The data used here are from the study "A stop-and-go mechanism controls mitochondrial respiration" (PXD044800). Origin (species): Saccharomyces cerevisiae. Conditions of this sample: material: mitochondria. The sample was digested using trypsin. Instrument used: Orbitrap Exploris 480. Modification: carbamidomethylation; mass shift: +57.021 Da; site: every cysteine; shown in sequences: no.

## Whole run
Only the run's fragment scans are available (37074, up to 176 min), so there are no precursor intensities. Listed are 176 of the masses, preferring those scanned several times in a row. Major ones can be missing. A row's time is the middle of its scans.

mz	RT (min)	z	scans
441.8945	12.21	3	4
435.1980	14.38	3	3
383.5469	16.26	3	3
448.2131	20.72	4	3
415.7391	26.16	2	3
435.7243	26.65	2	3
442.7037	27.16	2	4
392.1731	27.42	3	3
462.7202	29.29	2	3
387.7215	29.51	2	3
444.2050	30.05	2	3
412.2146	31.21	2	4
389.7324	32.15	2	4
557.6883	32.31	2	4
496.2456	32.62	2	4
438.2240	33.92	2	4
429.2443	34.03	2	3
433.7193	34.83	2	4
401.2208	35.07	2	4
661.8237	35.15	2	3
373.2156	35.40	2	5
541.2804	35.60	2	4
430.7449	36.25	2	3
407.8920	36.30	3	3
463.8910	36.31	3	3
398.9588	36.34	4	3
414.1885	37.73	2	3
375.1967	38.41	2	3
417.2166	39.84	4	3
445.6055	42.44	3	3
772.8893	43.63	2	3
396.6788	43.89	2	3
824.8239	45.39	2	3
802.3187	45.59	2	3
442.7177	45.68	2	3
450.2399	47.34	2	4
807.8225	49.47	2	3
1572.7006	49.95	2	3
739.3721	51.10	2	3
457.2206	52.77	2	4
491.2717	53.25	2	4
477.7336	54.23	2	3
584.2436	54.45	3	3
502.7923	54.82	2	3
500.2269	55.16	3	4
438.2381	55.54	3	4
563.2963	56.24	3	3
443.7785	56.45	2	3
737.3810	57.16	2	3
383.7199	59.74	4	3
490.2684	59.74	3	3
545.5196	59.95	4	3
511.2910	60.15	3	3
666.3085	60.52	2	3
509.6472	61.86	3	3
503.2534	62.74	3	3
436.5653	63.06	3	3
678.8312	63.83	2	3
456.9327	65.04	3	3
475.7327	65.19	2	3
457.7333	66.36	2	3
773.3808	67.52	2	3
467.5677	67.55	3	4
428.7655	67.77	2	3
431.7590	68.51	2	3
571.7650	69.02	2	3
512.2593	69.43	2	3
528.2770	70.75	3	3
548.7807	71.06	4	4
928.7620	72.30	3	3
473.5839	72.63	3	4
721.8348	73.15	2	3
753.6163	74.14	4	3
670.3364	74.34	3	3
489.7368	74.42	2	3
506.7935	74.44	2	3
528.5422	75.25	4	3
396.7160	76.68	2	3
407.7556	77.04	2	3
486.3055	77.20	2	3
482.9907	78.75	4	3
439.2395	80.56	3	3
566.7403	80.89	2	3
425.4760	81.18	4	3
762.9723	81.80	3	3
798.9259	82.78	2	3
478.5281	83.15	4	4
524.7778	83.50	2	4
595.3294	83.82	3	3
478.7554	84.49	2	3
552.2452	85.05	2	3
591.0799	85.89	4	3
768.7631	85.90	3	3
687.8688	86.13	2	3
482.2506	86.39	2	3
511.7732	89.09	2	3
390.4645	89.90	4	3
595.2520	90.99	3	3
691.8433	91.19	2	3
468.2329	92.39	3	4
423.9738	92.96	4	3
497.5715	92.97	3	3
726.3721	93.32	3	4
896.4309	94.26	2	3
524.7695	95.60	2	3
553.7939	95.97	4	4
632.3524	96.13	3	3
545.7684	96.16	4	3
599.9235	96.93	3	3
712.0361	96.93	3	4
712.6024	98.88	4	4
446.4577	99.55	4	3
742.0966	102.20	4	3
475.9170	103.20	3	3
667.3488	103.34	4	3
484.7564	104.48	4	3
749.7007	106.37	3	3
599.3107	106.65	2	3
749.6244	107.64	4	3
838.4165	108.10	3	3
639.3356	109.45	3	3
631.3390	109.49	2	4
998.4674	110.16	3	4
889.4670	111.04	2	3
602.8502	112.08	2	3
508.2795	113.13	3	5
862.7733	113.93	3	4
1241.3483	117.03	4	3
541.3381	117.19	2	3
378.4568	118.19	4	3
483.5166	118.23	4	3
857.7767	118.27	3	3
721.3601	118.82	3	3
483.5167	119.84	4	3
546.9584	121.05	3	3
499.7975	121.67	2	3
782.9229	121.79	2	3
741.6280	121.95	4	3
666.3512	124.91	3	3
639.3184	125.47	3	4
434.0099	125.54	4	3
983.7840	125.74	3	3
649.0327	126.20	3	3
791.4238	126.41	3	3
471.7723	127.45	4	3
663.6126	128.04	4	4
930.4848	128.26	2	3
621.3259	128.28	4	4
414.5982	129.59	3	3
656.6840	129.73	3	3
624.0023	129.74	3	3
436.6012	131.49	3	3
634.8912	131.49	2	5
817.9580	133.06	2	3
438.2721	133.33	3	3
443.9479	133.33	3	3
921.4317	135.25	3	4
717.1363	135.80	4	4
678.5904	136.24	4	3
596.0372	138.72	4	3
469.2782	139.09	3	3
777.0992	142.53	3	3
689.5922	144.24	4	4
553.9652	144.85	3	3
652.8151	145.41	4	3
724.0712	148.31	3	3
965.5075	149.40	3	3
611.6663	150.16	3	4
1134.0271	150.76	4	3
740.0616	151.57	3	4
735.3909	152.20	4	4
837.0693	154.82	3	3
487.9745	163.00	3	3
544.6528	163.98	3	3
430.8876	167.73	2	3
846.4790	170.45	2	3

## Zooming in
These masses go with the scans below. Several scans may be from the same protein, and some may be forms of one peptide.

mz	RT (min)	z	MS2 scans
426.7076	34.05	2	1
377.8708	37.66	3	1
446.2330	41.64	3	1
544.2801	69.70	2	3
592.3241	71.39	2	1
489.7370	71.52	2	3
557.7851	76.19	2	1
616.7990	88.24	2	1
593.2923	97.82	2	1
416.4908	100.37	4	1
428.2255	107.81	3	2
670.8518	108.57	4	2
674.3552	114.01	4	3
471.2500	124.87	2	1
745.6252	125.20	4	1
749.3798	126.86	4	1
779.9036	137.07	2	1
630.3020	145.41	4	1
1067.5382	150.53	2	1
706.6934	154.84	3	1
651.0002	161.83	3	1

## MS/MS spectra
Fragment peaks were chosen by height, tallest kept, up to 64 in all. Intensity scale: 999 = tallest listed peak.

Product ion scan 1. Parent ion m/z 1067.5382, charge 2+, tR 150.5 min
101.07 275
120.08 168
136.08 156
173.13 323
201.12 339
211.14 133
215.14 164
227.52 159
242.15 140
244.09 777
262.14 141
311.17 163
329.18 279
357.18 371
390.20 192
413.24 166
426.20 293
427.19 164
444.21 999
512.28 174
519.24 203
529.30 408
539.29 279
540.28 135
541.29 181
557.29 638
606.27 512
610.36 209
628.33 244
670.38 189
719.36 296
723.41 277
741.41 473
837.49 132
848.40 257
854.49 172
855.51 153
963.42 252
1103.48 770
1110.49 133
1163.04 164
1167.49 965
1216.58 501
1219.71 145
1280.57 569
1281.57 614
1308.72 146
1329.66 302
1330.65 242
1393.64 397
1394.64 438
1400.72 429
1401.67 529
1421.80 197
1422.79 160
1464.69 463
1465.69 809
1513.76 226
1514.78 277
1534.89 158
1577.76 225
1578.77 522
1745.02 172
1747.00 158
Top hit: SLQDIIAILGM[+15.9949]DELSEQDK
Probability: 0.90
Protein: ATP synthase subunit beta, mitochondrial (ATP2, P00830)
Annotation:
imm. Q	101.07
a(2)	173.13
b(2)	201.12
internal LQ	242.15
internal QD	244.09
y(2)	262.14
b(3)-H2O	311.17
b(3)	329.18
internal LQD	357.18
y(3)	390.20
internal DIIA	413.24
b(4)-H2O	426.20
b(4)-NH3	427.19
b(4)	444.21
y(4)	519.24
a(5)	529.30
b(5)-H2O	539.29
b(5)	557.29
y(5)	606.27
b(6)	670.38
y(6)	719.36
b(7)-H2O	723.41
b(7)	741.41
y(7)	848.40
b(8)	854.49
y(8)	963.42
y(10)-CH4SO	1103.48
y(10)	1167.49
y(11)	1280.57
y(11) isotope	1281.57
y(12)-CH4SO	1329.66
y(12)	1393.64
y(12) isotope	1394.64
y(13)	1464.69
y(13) isotope	1465.69
y(14)	1577.76

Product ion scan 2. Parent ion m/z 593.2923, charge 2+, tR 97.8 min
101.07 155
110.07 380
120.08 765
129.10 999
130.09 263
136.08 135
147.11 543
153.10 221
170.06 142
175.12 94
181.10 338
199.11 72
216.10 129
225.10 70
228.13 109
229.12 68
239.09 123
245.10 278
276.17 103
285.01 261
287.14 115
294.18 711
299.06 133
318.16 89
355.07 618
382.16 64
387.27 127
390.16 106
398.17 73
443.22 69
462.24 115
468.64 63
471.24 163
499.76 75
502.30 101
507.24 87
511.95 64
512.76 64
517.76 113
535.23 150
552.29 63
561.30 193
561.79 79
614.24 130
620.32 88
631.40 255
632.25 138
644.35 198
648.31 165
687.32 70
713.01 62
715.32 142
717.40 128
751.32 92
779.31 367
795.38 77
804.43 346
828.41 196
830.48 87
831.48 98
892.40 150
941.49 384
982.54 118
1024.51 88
Top hit: PM[+15.9949]HSYFIFK
Probability: 0.95
Protein: Intron-encoded RNA maturase bI4 (BI4, P03879) (or a close relative)
Annotation:
imm. H	110.07
imm. F	120.08
y(1)-H2O	129.10
y(1)-NH3	130.09
imm. Y	136.08
y(1)	147.11
b(2)-CH4SO	181.10
internal HS	225.10
b(2)	245.10
y(2)-H2O	276.17
y(2)	294.18
b(3)-CH4SO	318.16
b(6)++	390.16
internal SYF	398.17
y(7)-H2O++	462.24
y(7)++	471.24
internal HSYF	535.23
b(5)-H2O	614.24
b(5)	632.25
b(6)-CH4SO	715.32
y(5)	717.40
a(6)	751.32
b(6)	779.31
y(6)	804.43
b(7)-CH4SO	828.41
b(7)	892.40
y(7)	941.49

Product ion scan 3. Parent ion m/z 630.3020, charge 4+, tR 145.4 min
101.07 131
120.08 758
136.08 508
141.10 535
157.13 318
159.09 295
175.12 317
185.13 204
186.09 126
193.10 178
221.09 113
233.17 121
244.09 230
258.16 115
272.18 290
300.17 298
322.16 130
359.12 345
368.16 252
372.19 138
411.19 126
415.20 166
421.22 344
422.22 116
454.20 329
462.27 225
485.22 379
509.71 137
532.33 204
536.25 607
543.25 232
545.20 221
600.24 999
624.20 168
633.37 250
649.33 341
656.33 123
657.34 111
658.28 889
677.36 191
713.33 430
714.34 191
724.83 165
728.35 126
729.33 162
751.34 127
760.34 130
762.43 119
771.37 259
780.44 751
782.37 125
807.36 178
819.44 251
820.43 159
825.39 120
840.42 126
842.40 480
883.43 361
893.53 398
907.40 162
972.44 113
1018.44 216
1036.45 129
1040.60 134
Top hit: no confident match

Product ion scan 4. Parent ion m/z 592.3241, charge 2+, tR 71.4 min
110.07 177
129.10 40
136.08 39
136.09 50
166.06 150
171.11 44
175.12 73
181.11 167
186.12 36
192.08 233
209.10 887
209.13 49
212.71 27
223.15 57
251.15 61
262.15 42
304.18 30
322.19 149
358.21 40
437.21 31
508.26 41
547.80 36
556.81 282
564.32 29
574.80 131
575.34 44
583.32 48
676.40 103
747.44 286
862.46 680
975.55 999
Top hit: AHLDATTVLSR
Probability: 0.99
Protein: ATP synthase subunit beta, mitochondrial (ATP2, P00830)
Annotation:
imm. H	110.07
y(1)	175.12
a(2)	181.11
b(2)	209.10
internal HL-CO	223.15
internal HL	251.15
y(2)	262.15
b(3)-H2O	304.18
b(3)	322.19
y(3)-NH3	358.21
b(4)	437.21
b(5)	508.26
y(10)-H2O++	547.80
y(10)++	556.81
prec-H2O++	583.32
y(6)	676.40
y(7)	747.44
y(8)	862.46
y(9)	975.55

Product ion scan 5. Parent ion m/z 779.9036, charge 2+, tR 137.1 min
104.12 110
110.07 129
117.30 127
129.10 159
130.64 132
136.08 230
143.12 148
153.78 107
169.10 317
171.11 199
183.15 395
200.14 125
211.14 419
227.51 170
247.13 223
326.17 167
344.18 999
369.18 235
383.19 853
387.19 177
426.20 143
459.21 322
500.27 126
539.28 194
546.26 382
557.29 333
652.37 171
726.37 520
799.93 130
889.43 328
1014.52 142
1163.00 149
Top hit: GISELGIYPAVDPLD
Probability: 0.99
Protein: ATP synthase subunit beta, mitochondrial (ATP2, P00830)
Annotation:
imm. Y	136.08
a(2)	143.12
internal PA	169.10
b(2)	171.11
internal PL-CO	183.15
internal PL	211.14
y(2)	247.13
y(3)-H2O	326.17
y(3)	344.18
b(4)-H2O	369.18
internal PAVD	383.19
b(4)	387.19
y(4)	459.21
b(5)	500.27
b(6)-H2O	539.28
b(6)	557.29
b(7)-H2O	652.37
y(7)	726.37
y(8)	889.43

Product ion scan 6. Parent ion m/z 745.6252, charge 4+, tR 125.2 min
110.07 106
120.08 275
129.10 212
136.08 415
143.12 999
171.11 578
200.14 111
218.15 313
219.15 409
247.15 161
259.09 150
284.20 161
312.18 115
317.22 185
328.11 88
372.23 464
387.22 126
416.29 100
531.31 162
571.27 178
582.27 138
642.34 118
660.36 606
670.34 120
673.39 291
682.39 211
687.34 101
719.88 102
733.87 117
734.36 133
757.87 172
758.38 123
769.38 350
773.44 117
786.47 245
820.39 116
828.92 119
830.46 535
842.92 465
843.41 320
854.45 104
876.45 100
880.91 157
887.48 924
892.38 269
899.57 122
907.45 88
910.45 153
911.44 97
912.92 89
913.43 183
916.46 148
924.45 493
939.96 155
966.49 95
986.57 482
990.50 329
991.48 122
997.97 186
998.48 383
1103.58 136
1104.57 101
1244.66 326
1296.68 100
Top hit: AILEGKYDN[+0.9840]IPEHAFYMVGGIEDVVAK
Probability: 0.85
Protein: a variant or close relative of ATP synthase subunit beta, mitochondrial (ATP2, P00830)
Annotation:
imm. H	110.07
imm. F	120.08
y(1)-H2O	129.10
imm. Y	136.08
y(2)-H2O	200.14
y(2)	218.15
y(3)	317.22
y(7)++	387.22
y(4)	416.29
y(5)	531.31
internal PEHAF	582.27
y(6)-H2O	642.34
y(6)	660.36
y(7)	773.44
y(8)	830.46
y(9)	887.48

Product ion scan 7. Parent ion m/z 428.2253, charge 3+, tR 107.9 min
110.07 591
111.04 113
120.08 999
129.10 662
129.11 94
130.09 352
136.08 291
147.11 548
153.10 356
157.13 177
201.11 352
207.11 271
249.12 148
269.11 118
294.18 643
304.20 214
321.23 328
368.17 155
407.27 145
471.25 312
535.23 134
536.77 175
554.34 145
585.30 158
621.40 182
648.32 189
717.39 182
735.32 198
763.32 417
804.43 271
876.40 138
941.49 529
Against scan 2, the neutral mass is about 97.08 Da heavier. Recurring here: that scan's y(1), y(2), y(5), y(6), y(7) and y(7)++. Moved by the same mass: that scan's b(6) to 876.40 (b(7) here).
Top hit: IPMHSYFIFK
Probability: 0.99
Protein: Intron-encoded RNA maturase bI4 (BI4, P03879) (or a close relative)
Annotation:
imm. H	110.07
imm. F	120.08
y(1)-H2O	129.10
y(1)-NH3	130.09
imm. Y	136.08
y(1)	147.11
internal MH	269.11
y(2)	294.18
y(3)	407.27
y(7)++	471.25
internal HSYF	535.23
y(8)++	536.77
y(4)	554.34
y(9)++	585.30
y(5)	717.39
internal PMHSYF	763.32
y(6)	804.43
b(7)	876.40
y(7)	941.49

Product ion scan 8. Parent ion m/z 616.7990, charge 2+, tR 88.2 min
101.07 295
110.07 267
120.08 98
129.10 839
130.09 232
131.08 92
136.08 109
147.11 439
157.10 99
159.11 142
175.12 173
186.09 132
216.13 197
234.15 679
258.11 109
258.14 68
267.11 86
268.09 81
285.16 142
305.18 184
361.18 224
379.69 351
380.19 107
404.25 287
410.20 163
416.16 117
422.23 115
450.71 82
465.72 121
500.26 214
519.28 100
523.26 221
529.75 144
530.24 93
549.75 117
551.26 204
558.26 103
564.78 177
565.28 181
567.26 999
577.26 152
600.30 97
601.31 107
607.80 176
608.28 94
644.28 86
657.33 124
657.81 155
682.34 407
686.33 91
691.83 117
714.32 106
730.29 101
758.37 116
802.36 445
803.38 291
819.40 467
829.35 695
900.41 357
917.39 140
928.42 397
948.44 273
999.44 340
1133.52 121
Top hit: VGQEHYDVASK
Probability: 0.99
Protein: ATP synthase subunit beta, mitochondrial (ATP2, P00830)
Annotation:
imm. Q	101.07
imm. H	110.07
a(2)	129.10
y(1)-NH3	130.09
imm. Y	136.08
y(1)	147.11
b(2)	157.10
internal GQ	186.09
y(2)-H2O	216.13
y(2)	234.15
internal QE	258.11
internal VAS	258.14
internal EH	267.11
b(3)	285.16
y(3)	305.18
y(4)	404.25
y(7)++	410.20
internal HYD	416.16
y(8)-H2O++	465.72
y(5)	519.28
a(5)	523.26
y(9)-H2O++	529.75
y(9)-NH3++	530.24
b(5)	551.26
y(10)-H2O++	558.26
y(10)++	567.26
prec-H2O++	607.80
prec-NH3++	608.28
y(6)	682.34
b(6)	714.32
y(7)	819.40
b(7)	829.35
b(8)	928.42
y(8)	948.44
b(9)	999.44
y(10)	1133.52

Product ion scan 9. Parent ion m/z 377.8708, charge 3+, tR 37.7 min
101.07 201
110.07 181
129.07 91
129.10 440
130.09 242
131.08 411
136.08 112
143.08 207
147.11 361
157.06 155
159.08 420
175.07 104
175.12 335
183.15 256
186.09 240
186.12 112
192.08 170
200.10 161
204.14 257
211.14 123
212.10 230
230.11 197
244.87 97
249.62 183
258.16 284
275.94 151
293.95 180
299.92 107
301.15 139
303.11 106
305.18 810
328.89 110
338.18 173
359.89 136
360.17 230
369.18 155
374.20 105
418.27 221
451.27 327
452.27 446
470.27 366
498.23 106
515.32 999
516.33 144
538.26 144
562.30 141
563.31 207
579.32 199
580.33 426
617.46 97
Top hit: ASAAQSTPITGK
Probability: 0.99
Protein: ATP synthase subunit beta, mitochondrial (ATP2, P00830)
Annotation:
imm. Q	101.07
y(1)-H2O	129.10
y(1)-NH3	130.09
a(2)	131.08
y(1)	147.11
b(2)	159.08
y(2)-H2O	186.12
y(2)	204.14
b(3)-H2O	212.10
b(3)	230.11
y(5)++	258.16
b(4)	301.15
y(3)	305.18
y(4)	418.27
b(6)-H2O	498.23
y(5)	515.32

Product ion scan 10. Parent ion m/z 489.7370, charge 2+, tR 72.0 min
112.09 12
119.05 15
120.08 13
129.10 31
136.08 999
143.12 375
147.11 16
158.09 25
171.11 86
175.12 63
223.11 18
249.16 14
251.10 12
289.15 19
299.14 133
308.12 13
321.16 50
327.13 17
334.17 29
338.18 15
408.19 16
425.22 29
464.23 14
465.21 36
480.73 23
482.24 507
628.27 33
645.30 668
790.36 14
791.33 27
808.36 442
Top hit: GLYYGSYR
Probability: 0.99
Protein: Intron-encoded RNA maturase bI4 (BI4, P03879) (or a close relative)
Annotation:
imm. R-NH3	112.09
imm. Y	136.08
a(2)	143.12
y(1)-NH3	158.09
b(2)	171.11
y(1)	175.12
internal SY-CO	223.11
internal SY	251.10
internal YY-CO	299.14
internal YGS	308.12
y(2)-NH3	321.16
internal YY	327.13
b(3)	334.17
y(2)	338.18
y(3)-NH3	408.19
y(3)	425.22
y(4)-H2O	464.23
y(4)-NH3	465.21
prec-H2O++	480.73
y(4)	482.24
y(5)-NH3	628.27
y(5)	645.30
y(6)-H2O	790.36
y(6)-NH3	791.33
y(6)	808.36

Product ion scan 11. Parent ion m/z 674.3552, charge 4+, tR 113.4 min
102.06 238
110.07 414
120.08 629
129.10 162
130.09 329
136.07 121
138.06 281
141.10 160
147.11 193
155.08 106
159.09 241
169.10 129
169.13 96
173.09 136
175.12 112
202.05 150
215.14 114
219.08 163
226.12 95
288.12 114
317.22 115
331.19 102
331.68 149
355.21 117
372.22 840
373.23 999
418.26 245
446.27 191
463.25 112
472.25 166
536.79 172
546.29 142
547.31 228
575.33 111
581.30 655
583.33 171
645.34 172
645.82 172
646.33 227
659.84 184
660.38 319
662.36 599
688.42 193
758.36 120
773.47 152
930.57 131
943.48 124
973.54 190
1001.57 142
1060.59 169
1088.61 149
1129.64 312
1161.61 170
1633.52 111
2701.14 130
Top hit: no confident match

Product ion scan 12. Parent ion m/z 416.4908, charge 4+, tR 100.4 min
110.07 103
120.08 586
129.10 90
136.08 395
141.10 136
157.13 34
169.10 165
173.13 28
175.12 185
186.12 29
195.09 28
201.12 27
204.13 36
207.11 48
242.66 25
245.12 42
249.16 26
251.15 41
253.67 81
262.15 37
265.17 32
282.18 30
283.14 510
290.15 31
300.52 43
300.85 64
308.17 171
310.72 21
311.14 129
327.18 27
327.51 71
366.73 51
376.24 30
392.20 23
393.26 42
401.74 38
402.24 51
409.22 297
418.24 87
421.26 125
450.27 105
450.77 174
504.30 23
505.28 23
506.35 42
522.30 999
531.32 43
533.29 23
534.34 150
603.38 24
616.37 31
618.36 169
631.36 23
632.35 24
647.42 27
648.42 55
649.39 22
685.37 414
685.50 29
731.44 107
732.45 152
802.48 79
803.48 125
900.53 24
Top hit: unknown

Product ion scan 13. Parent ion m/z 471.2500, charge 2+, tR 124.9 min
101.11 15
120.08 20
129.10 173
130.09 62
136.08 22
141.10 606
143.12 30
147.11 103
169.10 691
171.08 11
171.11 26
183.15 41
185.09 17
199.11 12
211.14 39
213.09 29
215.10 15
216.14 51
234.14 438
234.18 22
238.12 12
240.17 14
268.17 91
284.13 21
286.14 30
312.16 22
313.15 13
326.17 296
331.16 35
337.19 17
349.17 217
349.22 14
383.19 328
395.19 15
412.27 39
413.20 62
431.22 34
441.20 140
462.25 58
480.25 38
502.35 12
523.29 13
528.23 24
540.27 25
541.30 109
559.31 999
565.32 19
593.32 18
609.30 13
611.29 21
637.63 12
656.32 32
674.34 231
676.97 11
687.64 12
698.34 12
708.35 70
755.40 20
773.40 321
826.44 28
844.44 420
Top hit: PAVDPLDSK
Probability: 0.99
Protein: ATP synthase subunit beta, mitochondrial (ATP2, P00830)
Annotation:
imm. K	101.11
y(1)-H2O	129.10
y(1)-NH3	130.09
a(2)	141.10
internal AV-CO	143.12
y(1)	147.11
b(2)	169.10
internal AV	171.11
internal PL-CO	183.15
internal DP-CO	185.09
internal PL	211.14
internal DP	213.09
internal VD	215.10
y(2)-H2O	216.14
y(2)	234.14
a(3)	240.17
b(3)	268.17
internal AVD	286.14
internal VDP	312.16
internal DPL	326.17
y(3)-H2O	331.16
y(3)	349.17
b(4)	383.19
internal PLDS	413.20
internal DPLD	441.20
y(4)	462.25
b(5)	480.25
y(5)-H2O	541.30
y(5)	559.31
y(6)-H2O	656.32
y(6)	674.34
b(7)	708.35
y(7)-H2O	755.40
y(7)	773.40
y(8)-H2O	826.44
y(8)	844.44

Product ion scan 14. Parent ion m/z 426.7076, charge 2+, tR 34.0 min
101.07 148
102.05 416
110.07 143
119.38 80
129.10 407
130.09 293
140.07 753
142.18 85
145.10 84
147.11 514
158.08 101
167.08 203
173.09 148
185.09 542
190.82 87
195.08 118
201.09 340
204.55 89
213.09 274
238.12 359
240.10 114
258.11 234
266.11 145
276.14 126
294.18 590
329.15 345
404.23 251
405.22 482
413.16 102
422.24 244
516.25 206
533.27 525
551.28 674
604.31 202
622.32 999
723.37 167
Top hit: ETAEQFK
Probability: 0.99
Protein: Fatty acid synthase subunit alpha (FAS2, P19097)
Annotation:
imm. Q	101.07
a(1)	102.05
y(1)-H2O	129.10
y(1)-NH3	130.09
internal TA-CO	145.10
y(1)	147.11
internal TA	173.09
internal AE	201.09
b(2)-H2O	213.09
internal EQ-H2O	240.10
internal EQ	258.11
internal QF	276.14
y(2)	294.18
internal AEQ	329.15
y(3)-H2O	404.23
y(3)-NH3	405.22
y(3)	422.24
y(4)-H2O	533.27
y(4)	551.28
y(5)-H2O	604.31
y(5)	622.32
y(6)	723.37

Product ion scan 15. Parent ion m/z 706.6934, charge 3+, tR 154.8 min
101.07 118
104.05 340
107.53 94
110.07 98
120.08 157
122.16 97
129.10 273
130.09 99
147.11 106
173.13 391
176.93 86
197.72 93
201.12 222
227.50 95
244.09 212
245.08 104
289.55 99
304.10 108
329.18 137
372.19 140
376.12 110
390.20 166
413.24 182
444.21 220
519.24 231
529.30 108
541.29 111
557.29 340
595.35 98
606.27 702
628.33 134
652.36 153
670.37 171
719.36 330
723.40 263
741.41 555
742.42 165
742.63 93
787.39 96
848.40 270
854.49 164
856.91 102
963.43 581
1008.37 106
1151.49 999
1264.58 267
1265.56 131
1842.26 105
Against scan 1, this peptide measures about 16.00 Da lighter. Shared peaks include scan 1's b(7), b(8), y(3), y(4), y(5), y(6), y(7) and y(8). Shifted by that mass: scan 1's y(10) to 1151.49, y(11) to 1264.58.
Top hit: SLQDIIAILGMDELSEQDK
Probability: 0.99
Protein: ATP synthase subunit beta, mitochondrial (ATP2, P00830)
Annotation:
imm. Q	101.07
imm. M	104.05
y(1)-H2O	129.10
y(1)-NH3	130.09
y(1)	147.11
a(2)	173.13
b(2)	201.12
internal QD	244.09
internal DE	245.08
internal GMD	304.10
b(3)	329.18
y(3)-H2O	372.19
internal MDE	376.12
y(3)	390.20
internal DIIA	413.24
b(4)	444.21
y(4)	519.24
a(5)	529.30
b(5)	557.29
y(5)	606.27
b(6)-H2O	652.36
b(6)	670.37
y(6)	719.36
b(7)-H2O	723.40
b(7)	741.41
y(7)	848.40
b(8)	854.49
y(8)	963.43
y(10)	1151.49
y(11)	1264.58

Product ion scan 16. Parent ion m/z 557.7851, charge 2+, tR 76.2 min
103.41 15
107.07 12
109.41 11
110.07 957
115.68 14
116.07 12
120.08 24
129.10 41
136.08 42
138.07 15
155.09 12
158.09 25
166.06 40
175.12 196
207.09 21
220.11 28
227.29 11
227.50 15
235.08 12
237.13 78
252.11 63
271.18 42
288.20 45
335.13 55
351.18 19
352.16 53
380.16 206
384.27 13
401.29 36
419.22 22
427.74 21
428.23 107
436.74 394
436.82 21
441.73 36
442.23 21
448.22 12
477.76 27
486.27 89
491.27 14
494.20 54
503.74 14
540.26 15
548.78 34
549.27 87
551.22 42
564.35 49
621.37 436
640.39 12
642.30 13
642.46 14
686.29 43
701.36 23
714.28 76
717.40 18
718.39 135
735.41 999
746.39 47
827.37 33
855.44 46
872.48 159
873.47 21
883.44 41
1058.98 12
Top hit: [+27.9949]-DVHNGYILR
Probability: 0.90
Protein: Intron-encoded RNA maturase bI4 (BI4, P03879) (or a close relative)
Annotation:
imm. H	110.07
imm. Y	136.08
y(1)-NH3	158.09
y(1)	175.12
internal VH	237.13
internal HN	252.11
y(2)-NH3	271.18
y(2)	288.20
internal NGY	335.13
a(3)	352.16
b(3)	380.16
y(3)	401.29
y(7)-NH3++	428.23
y(7)++	436.74
internal NGYI	448.22
y(8)-NH3++	477.76
y(8)++	486.27
b(4)	494.20
prec-H2O++	548.78
prec-NH3++	549.27
b(5)	551.22
y(4)	564.35
y(5)	621.37
a(6)	686.29
b(6)	714.28
y(6)-NH3	718.39
y(6)	735.41
b(7)	827.37
y(7)-NH3	855.44
y(7)	872.48

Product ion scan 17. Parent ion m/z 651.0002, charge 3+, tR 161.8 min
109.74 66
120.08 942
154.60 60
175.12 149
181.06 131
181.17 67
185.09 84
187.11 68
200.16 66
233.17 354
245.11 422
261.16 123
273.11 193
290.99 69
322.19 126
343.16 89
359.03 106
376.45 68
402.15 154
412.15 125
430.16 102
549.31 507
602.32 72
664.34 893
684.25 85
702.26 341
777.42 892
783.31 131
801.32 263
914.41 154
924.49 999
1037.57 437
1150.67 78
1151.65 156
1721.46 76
Top hit: no peptide assigned

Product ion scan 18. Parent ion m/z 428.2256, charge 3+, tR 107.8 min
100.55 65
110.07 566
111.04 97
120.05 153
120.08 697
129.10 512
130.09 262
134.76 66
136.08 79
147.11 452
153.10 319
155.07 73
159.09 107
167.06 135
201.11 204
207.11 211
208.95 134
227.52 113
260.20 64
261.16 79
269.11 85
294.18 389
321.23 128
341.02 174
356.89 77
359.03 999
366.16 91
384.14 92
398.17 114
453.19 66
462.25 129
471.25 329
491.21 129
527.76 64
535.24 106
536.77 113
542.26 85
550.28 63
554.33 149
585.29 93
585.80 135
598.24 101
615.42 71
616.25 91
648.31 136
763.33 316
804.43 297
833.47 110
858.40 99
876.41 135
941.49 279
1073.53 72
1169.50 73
Same precursor as scan 7 and at about the same time. The peaks in common include that scan's y(1), y(2), y(4), y(6), y(7), y(7)++, y(8)++ and y(9)++.
Top hit: IPMHSYFIFK
Probability: 0.99
Protein: Intron-encoded RNA maturase bI4 (BI4, P03879) (or a close relative)
Annotation:
imm. H	110.07
imm. F	120.08
y(1)-H2O	129.10
y(1)-NH3	130.09
imm. Y	136.08
y(1)	147.11
internal FI	261.16
internal MH	269.11
y(2)	294.18
internal PMH	366.16
internal SYF	398.17
internal PMHS	453.19
y(7)-H2O++	462.25
y(7)++	471.25
y(8)-H2O++	527.76
y(8)++	536.77
y(4)	554.33
y(9)++	585.29
y(9)++ isotope	585.80
y(6)	804.43
b(7)-H2O	858.40
b(7)	876.41
y(7)	941.49

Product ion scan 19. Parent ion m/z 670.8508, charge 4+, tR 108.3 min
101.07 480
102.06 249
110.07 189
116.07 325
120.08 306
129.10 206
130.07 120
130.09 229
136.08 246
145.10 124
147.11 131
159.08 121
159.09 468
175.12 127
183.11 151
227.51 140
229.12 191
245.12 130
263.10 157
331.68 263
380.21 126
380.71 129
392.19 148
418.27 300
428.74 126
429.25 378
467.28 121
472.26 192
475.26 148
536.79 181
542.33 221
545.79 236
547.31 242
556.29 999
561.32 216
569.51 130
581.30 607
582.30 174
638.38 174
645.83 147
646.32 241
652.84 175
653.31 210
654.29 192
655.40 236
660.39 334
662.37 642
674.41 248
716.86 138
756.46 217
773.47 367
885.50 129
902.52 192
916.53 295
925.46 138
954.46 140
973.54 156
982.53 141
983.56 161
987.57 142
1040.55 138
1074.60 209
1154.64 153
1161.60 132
Top hit: KPIHADPPSFAEQSTSAE[+14.0157]ILETGIK
Probability: 0.60
Runners-up: KPIHADPPSFAE[+14.0157]QSTSAEILETGIK 0.25
Too few site-determining ions to place the modification firmly.
Protein: ATP synthase subunit beta, mitochondrial (ATP2, P00830)
Annotation (best match):
imm. Q	101.07
imm. E	102.06
imm. H	110.07
imm. F	120.08
y(1)-H2O	129.10
y(1)-NH3	130.09
y(1)	147.11
internal SA	159.08
b(5)+++	183.11
b(6)++	331.68
b(7)++	380.21
y(4)	418.27
b(8)++	428.74
b(9)++	472.26
b(10)-H2O++	536.79
b(10)++	545.79
y(5)	547.31
b(11)++	581.30
b(12)++	645.83
y(6)	660.39
b(6)	662.37
y(7)-NH3	756.46
y(7)	773.47
y(8)	916.53
b(18)++	954.46
y(9)	987.57
y(10)	1074.60
b(11)	1161.60

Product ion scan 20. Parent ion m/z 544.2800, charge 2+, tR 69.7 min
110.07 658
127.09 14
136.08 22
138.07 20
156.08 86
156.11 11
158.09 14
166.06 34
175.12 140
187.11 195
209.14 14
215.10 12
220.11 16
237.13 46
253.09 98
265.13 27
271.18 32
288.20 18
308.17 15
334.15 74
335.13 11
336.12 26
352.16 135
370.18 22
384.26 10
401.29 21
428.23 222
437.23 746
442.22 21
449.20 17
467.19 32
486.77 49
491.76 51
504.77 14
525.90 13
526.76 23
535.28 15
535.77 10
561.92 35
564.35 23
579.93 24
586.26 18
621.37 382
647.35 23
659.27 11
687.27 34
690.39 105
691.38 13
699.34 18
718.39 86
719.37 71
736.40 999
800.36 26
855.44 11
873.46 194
Against scan 16, the neutral mass is about 27.01 Da lighter. The peaks in common include scan 16's y(1), y(2), y(3), y(4) and y(5). Moved by the same mass: scan 16's b(4) to 467.19, b(6) to 687.27, b(7) to 800.36.
Top hit: DVHN[+0.9840]GYILR
Probability: 0.99
Protein: Intron-encoded RNA maturase bI4 (BI4, P03879) (or a close relative)
Annotation:
imm. H	110.07
imm. Y	136.08
y(1)-NH3	158.09
y(1)	175.12
a(2)	187.11
internal VH-CO	209.14
b(2)	215.10
internal VH	237.13
internal HN[+0.9840]	253.09
y(2)-NH3	271.18
y(2)	288.20
b(3)-H2O	334.15
b(6)-H2O++	335.13
b(3)	352.16
y(3)-NH3	384.26
y(3)	401.29
y(7)++	437.23
internal N[+0.9840]GYI	449.20
b(4)	467.19
y(8)++	486.77
prec-H2O++	535.28
prec-NH3++	535.77
y(4)	564.35
y(5)	621.37
b(6)	687.27
y(6)-NH3	719.37
y(6)	736.40
b(7)	800.36
y(7)	873.46

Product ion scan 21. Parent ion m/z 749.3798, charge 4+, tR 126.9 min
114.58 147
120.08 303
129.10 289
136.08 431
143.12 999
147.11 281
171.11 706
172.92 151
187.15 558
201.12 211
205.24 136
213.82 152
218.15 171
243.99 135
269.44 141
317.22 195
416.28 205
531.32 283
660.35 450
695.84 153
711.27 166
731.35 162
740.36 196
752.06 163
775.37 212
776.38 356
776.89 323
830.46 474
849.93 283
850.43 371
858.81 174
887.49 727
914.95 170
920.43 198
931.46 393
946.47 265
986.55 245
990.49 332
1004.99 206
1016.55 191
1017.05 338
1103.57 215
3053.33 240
Relative to scan 6, the neutral mass is about 15.02 Da heavier. Shared peaks include that scan's y(2), y(3), y(4), y(5), y(6), y(8) and y(9).
Top hit: AILEGKYDNIPEHAFYM[+15.9949]VGGIEDVVAK
Probability: 0.90
Protein: a variant or close relative of ATP synthase subunit beta, mitochondrial (ATP2, P00830)
Annotation:
imm. F	120.08
y(1)-H2O	129.10
imm. Y	136.08
internal GI-CO	143.12
y(1)	147.11
internal GI	171.11
y(2)-NH3	201.12
y(2)	218.15
y(3)	317.22
y(4)	416.28
y(5)	531.32
y(6)	660.35
b(14)++	776.38
y(8)	830.46
b(15)++	849.93
b(15)++ isotope	850.43
y(9)	887.49
b(16)++	931.46
y(10)	986.55
b(17)++	1004.99

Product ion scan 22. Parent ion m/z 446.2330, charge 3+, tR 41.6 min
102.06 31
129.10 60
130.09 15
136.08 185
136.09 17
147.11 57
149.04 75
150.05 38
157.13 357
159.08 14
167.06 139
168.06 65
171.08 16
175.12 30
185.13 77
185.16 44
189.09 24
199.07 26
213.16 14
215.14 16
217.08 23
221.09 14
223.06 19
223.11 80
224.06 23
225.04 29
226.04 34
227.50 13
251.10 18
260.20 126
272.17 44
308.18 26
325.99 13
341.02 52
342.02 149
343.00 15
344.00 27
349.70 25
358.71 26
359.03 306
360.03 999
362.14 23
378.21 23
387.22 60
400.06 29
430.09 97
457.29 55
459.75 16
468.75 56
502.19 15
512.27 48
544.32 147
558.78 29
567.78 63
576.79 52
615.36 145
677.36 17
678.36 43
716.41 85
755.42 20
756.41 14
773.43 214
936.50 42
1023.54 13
Top hit: AIESYGTASGKPR
Probability: 0.99
Protein: Peptidyl-prolyl cis-trans isomerase C, mitochondrial (CPR3, P25719)
Annotation:
imm. E	102.06
imm. Y	136.08
a(2)	157.13
y(1)	175.12
b(2)	185.13
y(2)	272.17
y(6)++	308.18
y(7)-H2O++	349.70
y(7)++	358.71
y(8)-H2O++	378.21
y(8)++	387.22
y(4)	457.29
y(9)-H2O++	459.75
y(9)++	468.75
y(10)++	512.27
y(5)	544.32
y(11)-H2O++	567.78
y(11)++	576.79
y(6)	615.36
y(7)	716.41
y(8)-H2O	755.42
y(8)-NH3	756.41
y(8)	773.43
y(9)	936.50
y(10)	1023.54

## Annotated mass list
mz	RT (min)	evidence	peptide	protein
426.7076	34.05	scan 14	ETAEQFK	FAS2
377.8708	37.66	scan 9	ASAAQSTPITGK	ATP2
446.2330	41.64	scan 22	AIESYGTASGKPR	CPR3
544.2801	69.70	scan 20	DVHN[+0.9840]GYILR	BI4 (or a close relative)
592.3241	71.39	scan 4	AHLDATTVLSR	ATP2
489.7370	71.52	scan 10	GLYYGSYR	BI4 (or a close relative)
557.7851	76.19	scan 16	[+27.9949]-DVHNGYILR	BI4 (or a close relative)
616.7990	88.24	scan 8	VGQEHYDVASK	ATP2
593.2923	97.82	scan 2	PM[+15.9949]HSYFIFK	BI4 (or a close relative)
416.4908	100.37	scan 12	unlabelled	-
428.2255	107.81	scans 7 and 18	IPMHSYFIFK	BI4 (or a close relative)
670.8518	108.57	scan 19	KPIHADPPSFAEQSTSAE[+14.0157]ILETGIK (site uncertain)	ATP2
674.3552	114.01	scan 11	unlabelled	-
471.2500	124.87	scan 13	PAVDPLDSK	ATP2
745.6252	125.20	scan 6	AILEGKYDN[+0.9840]IPEHAFYMVGGIEDVVAK	a variant or close relative of ATP2
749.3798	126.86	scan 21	AILEGKYDNIPEHAFYM[+15.9949]VGGIEDVVAK	a variant or close relative of ATP2
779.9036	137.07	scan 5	GISELGIYPAVDPLD	ATP2
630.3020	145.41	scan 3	unlabelled	-
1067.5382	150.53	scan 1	SLQDIIAILGM[+15.9949]DELSEQDK	ATP2
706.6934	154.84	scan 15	SLQDIIAILGMDELSEQDK	ATP2
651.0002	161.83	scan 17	unlabelled	-

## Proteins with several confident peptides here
- Scans 1, 4, 5, 6, 8, 9, 13, 15, 19 and 21: 8 peptides of ATP synthase subunit beta, mitochondrial (ATP2, P00830) or of its close relatives.
- Scans 2, 7, 10, 16, 18 and 20: 4 peptides of Intron-encoded RNA maturase bI4 (BI4, P03879). These scans cover residues 71-79, 100-107 and 219-228 of its 638 residues. Each could also come from a close relative.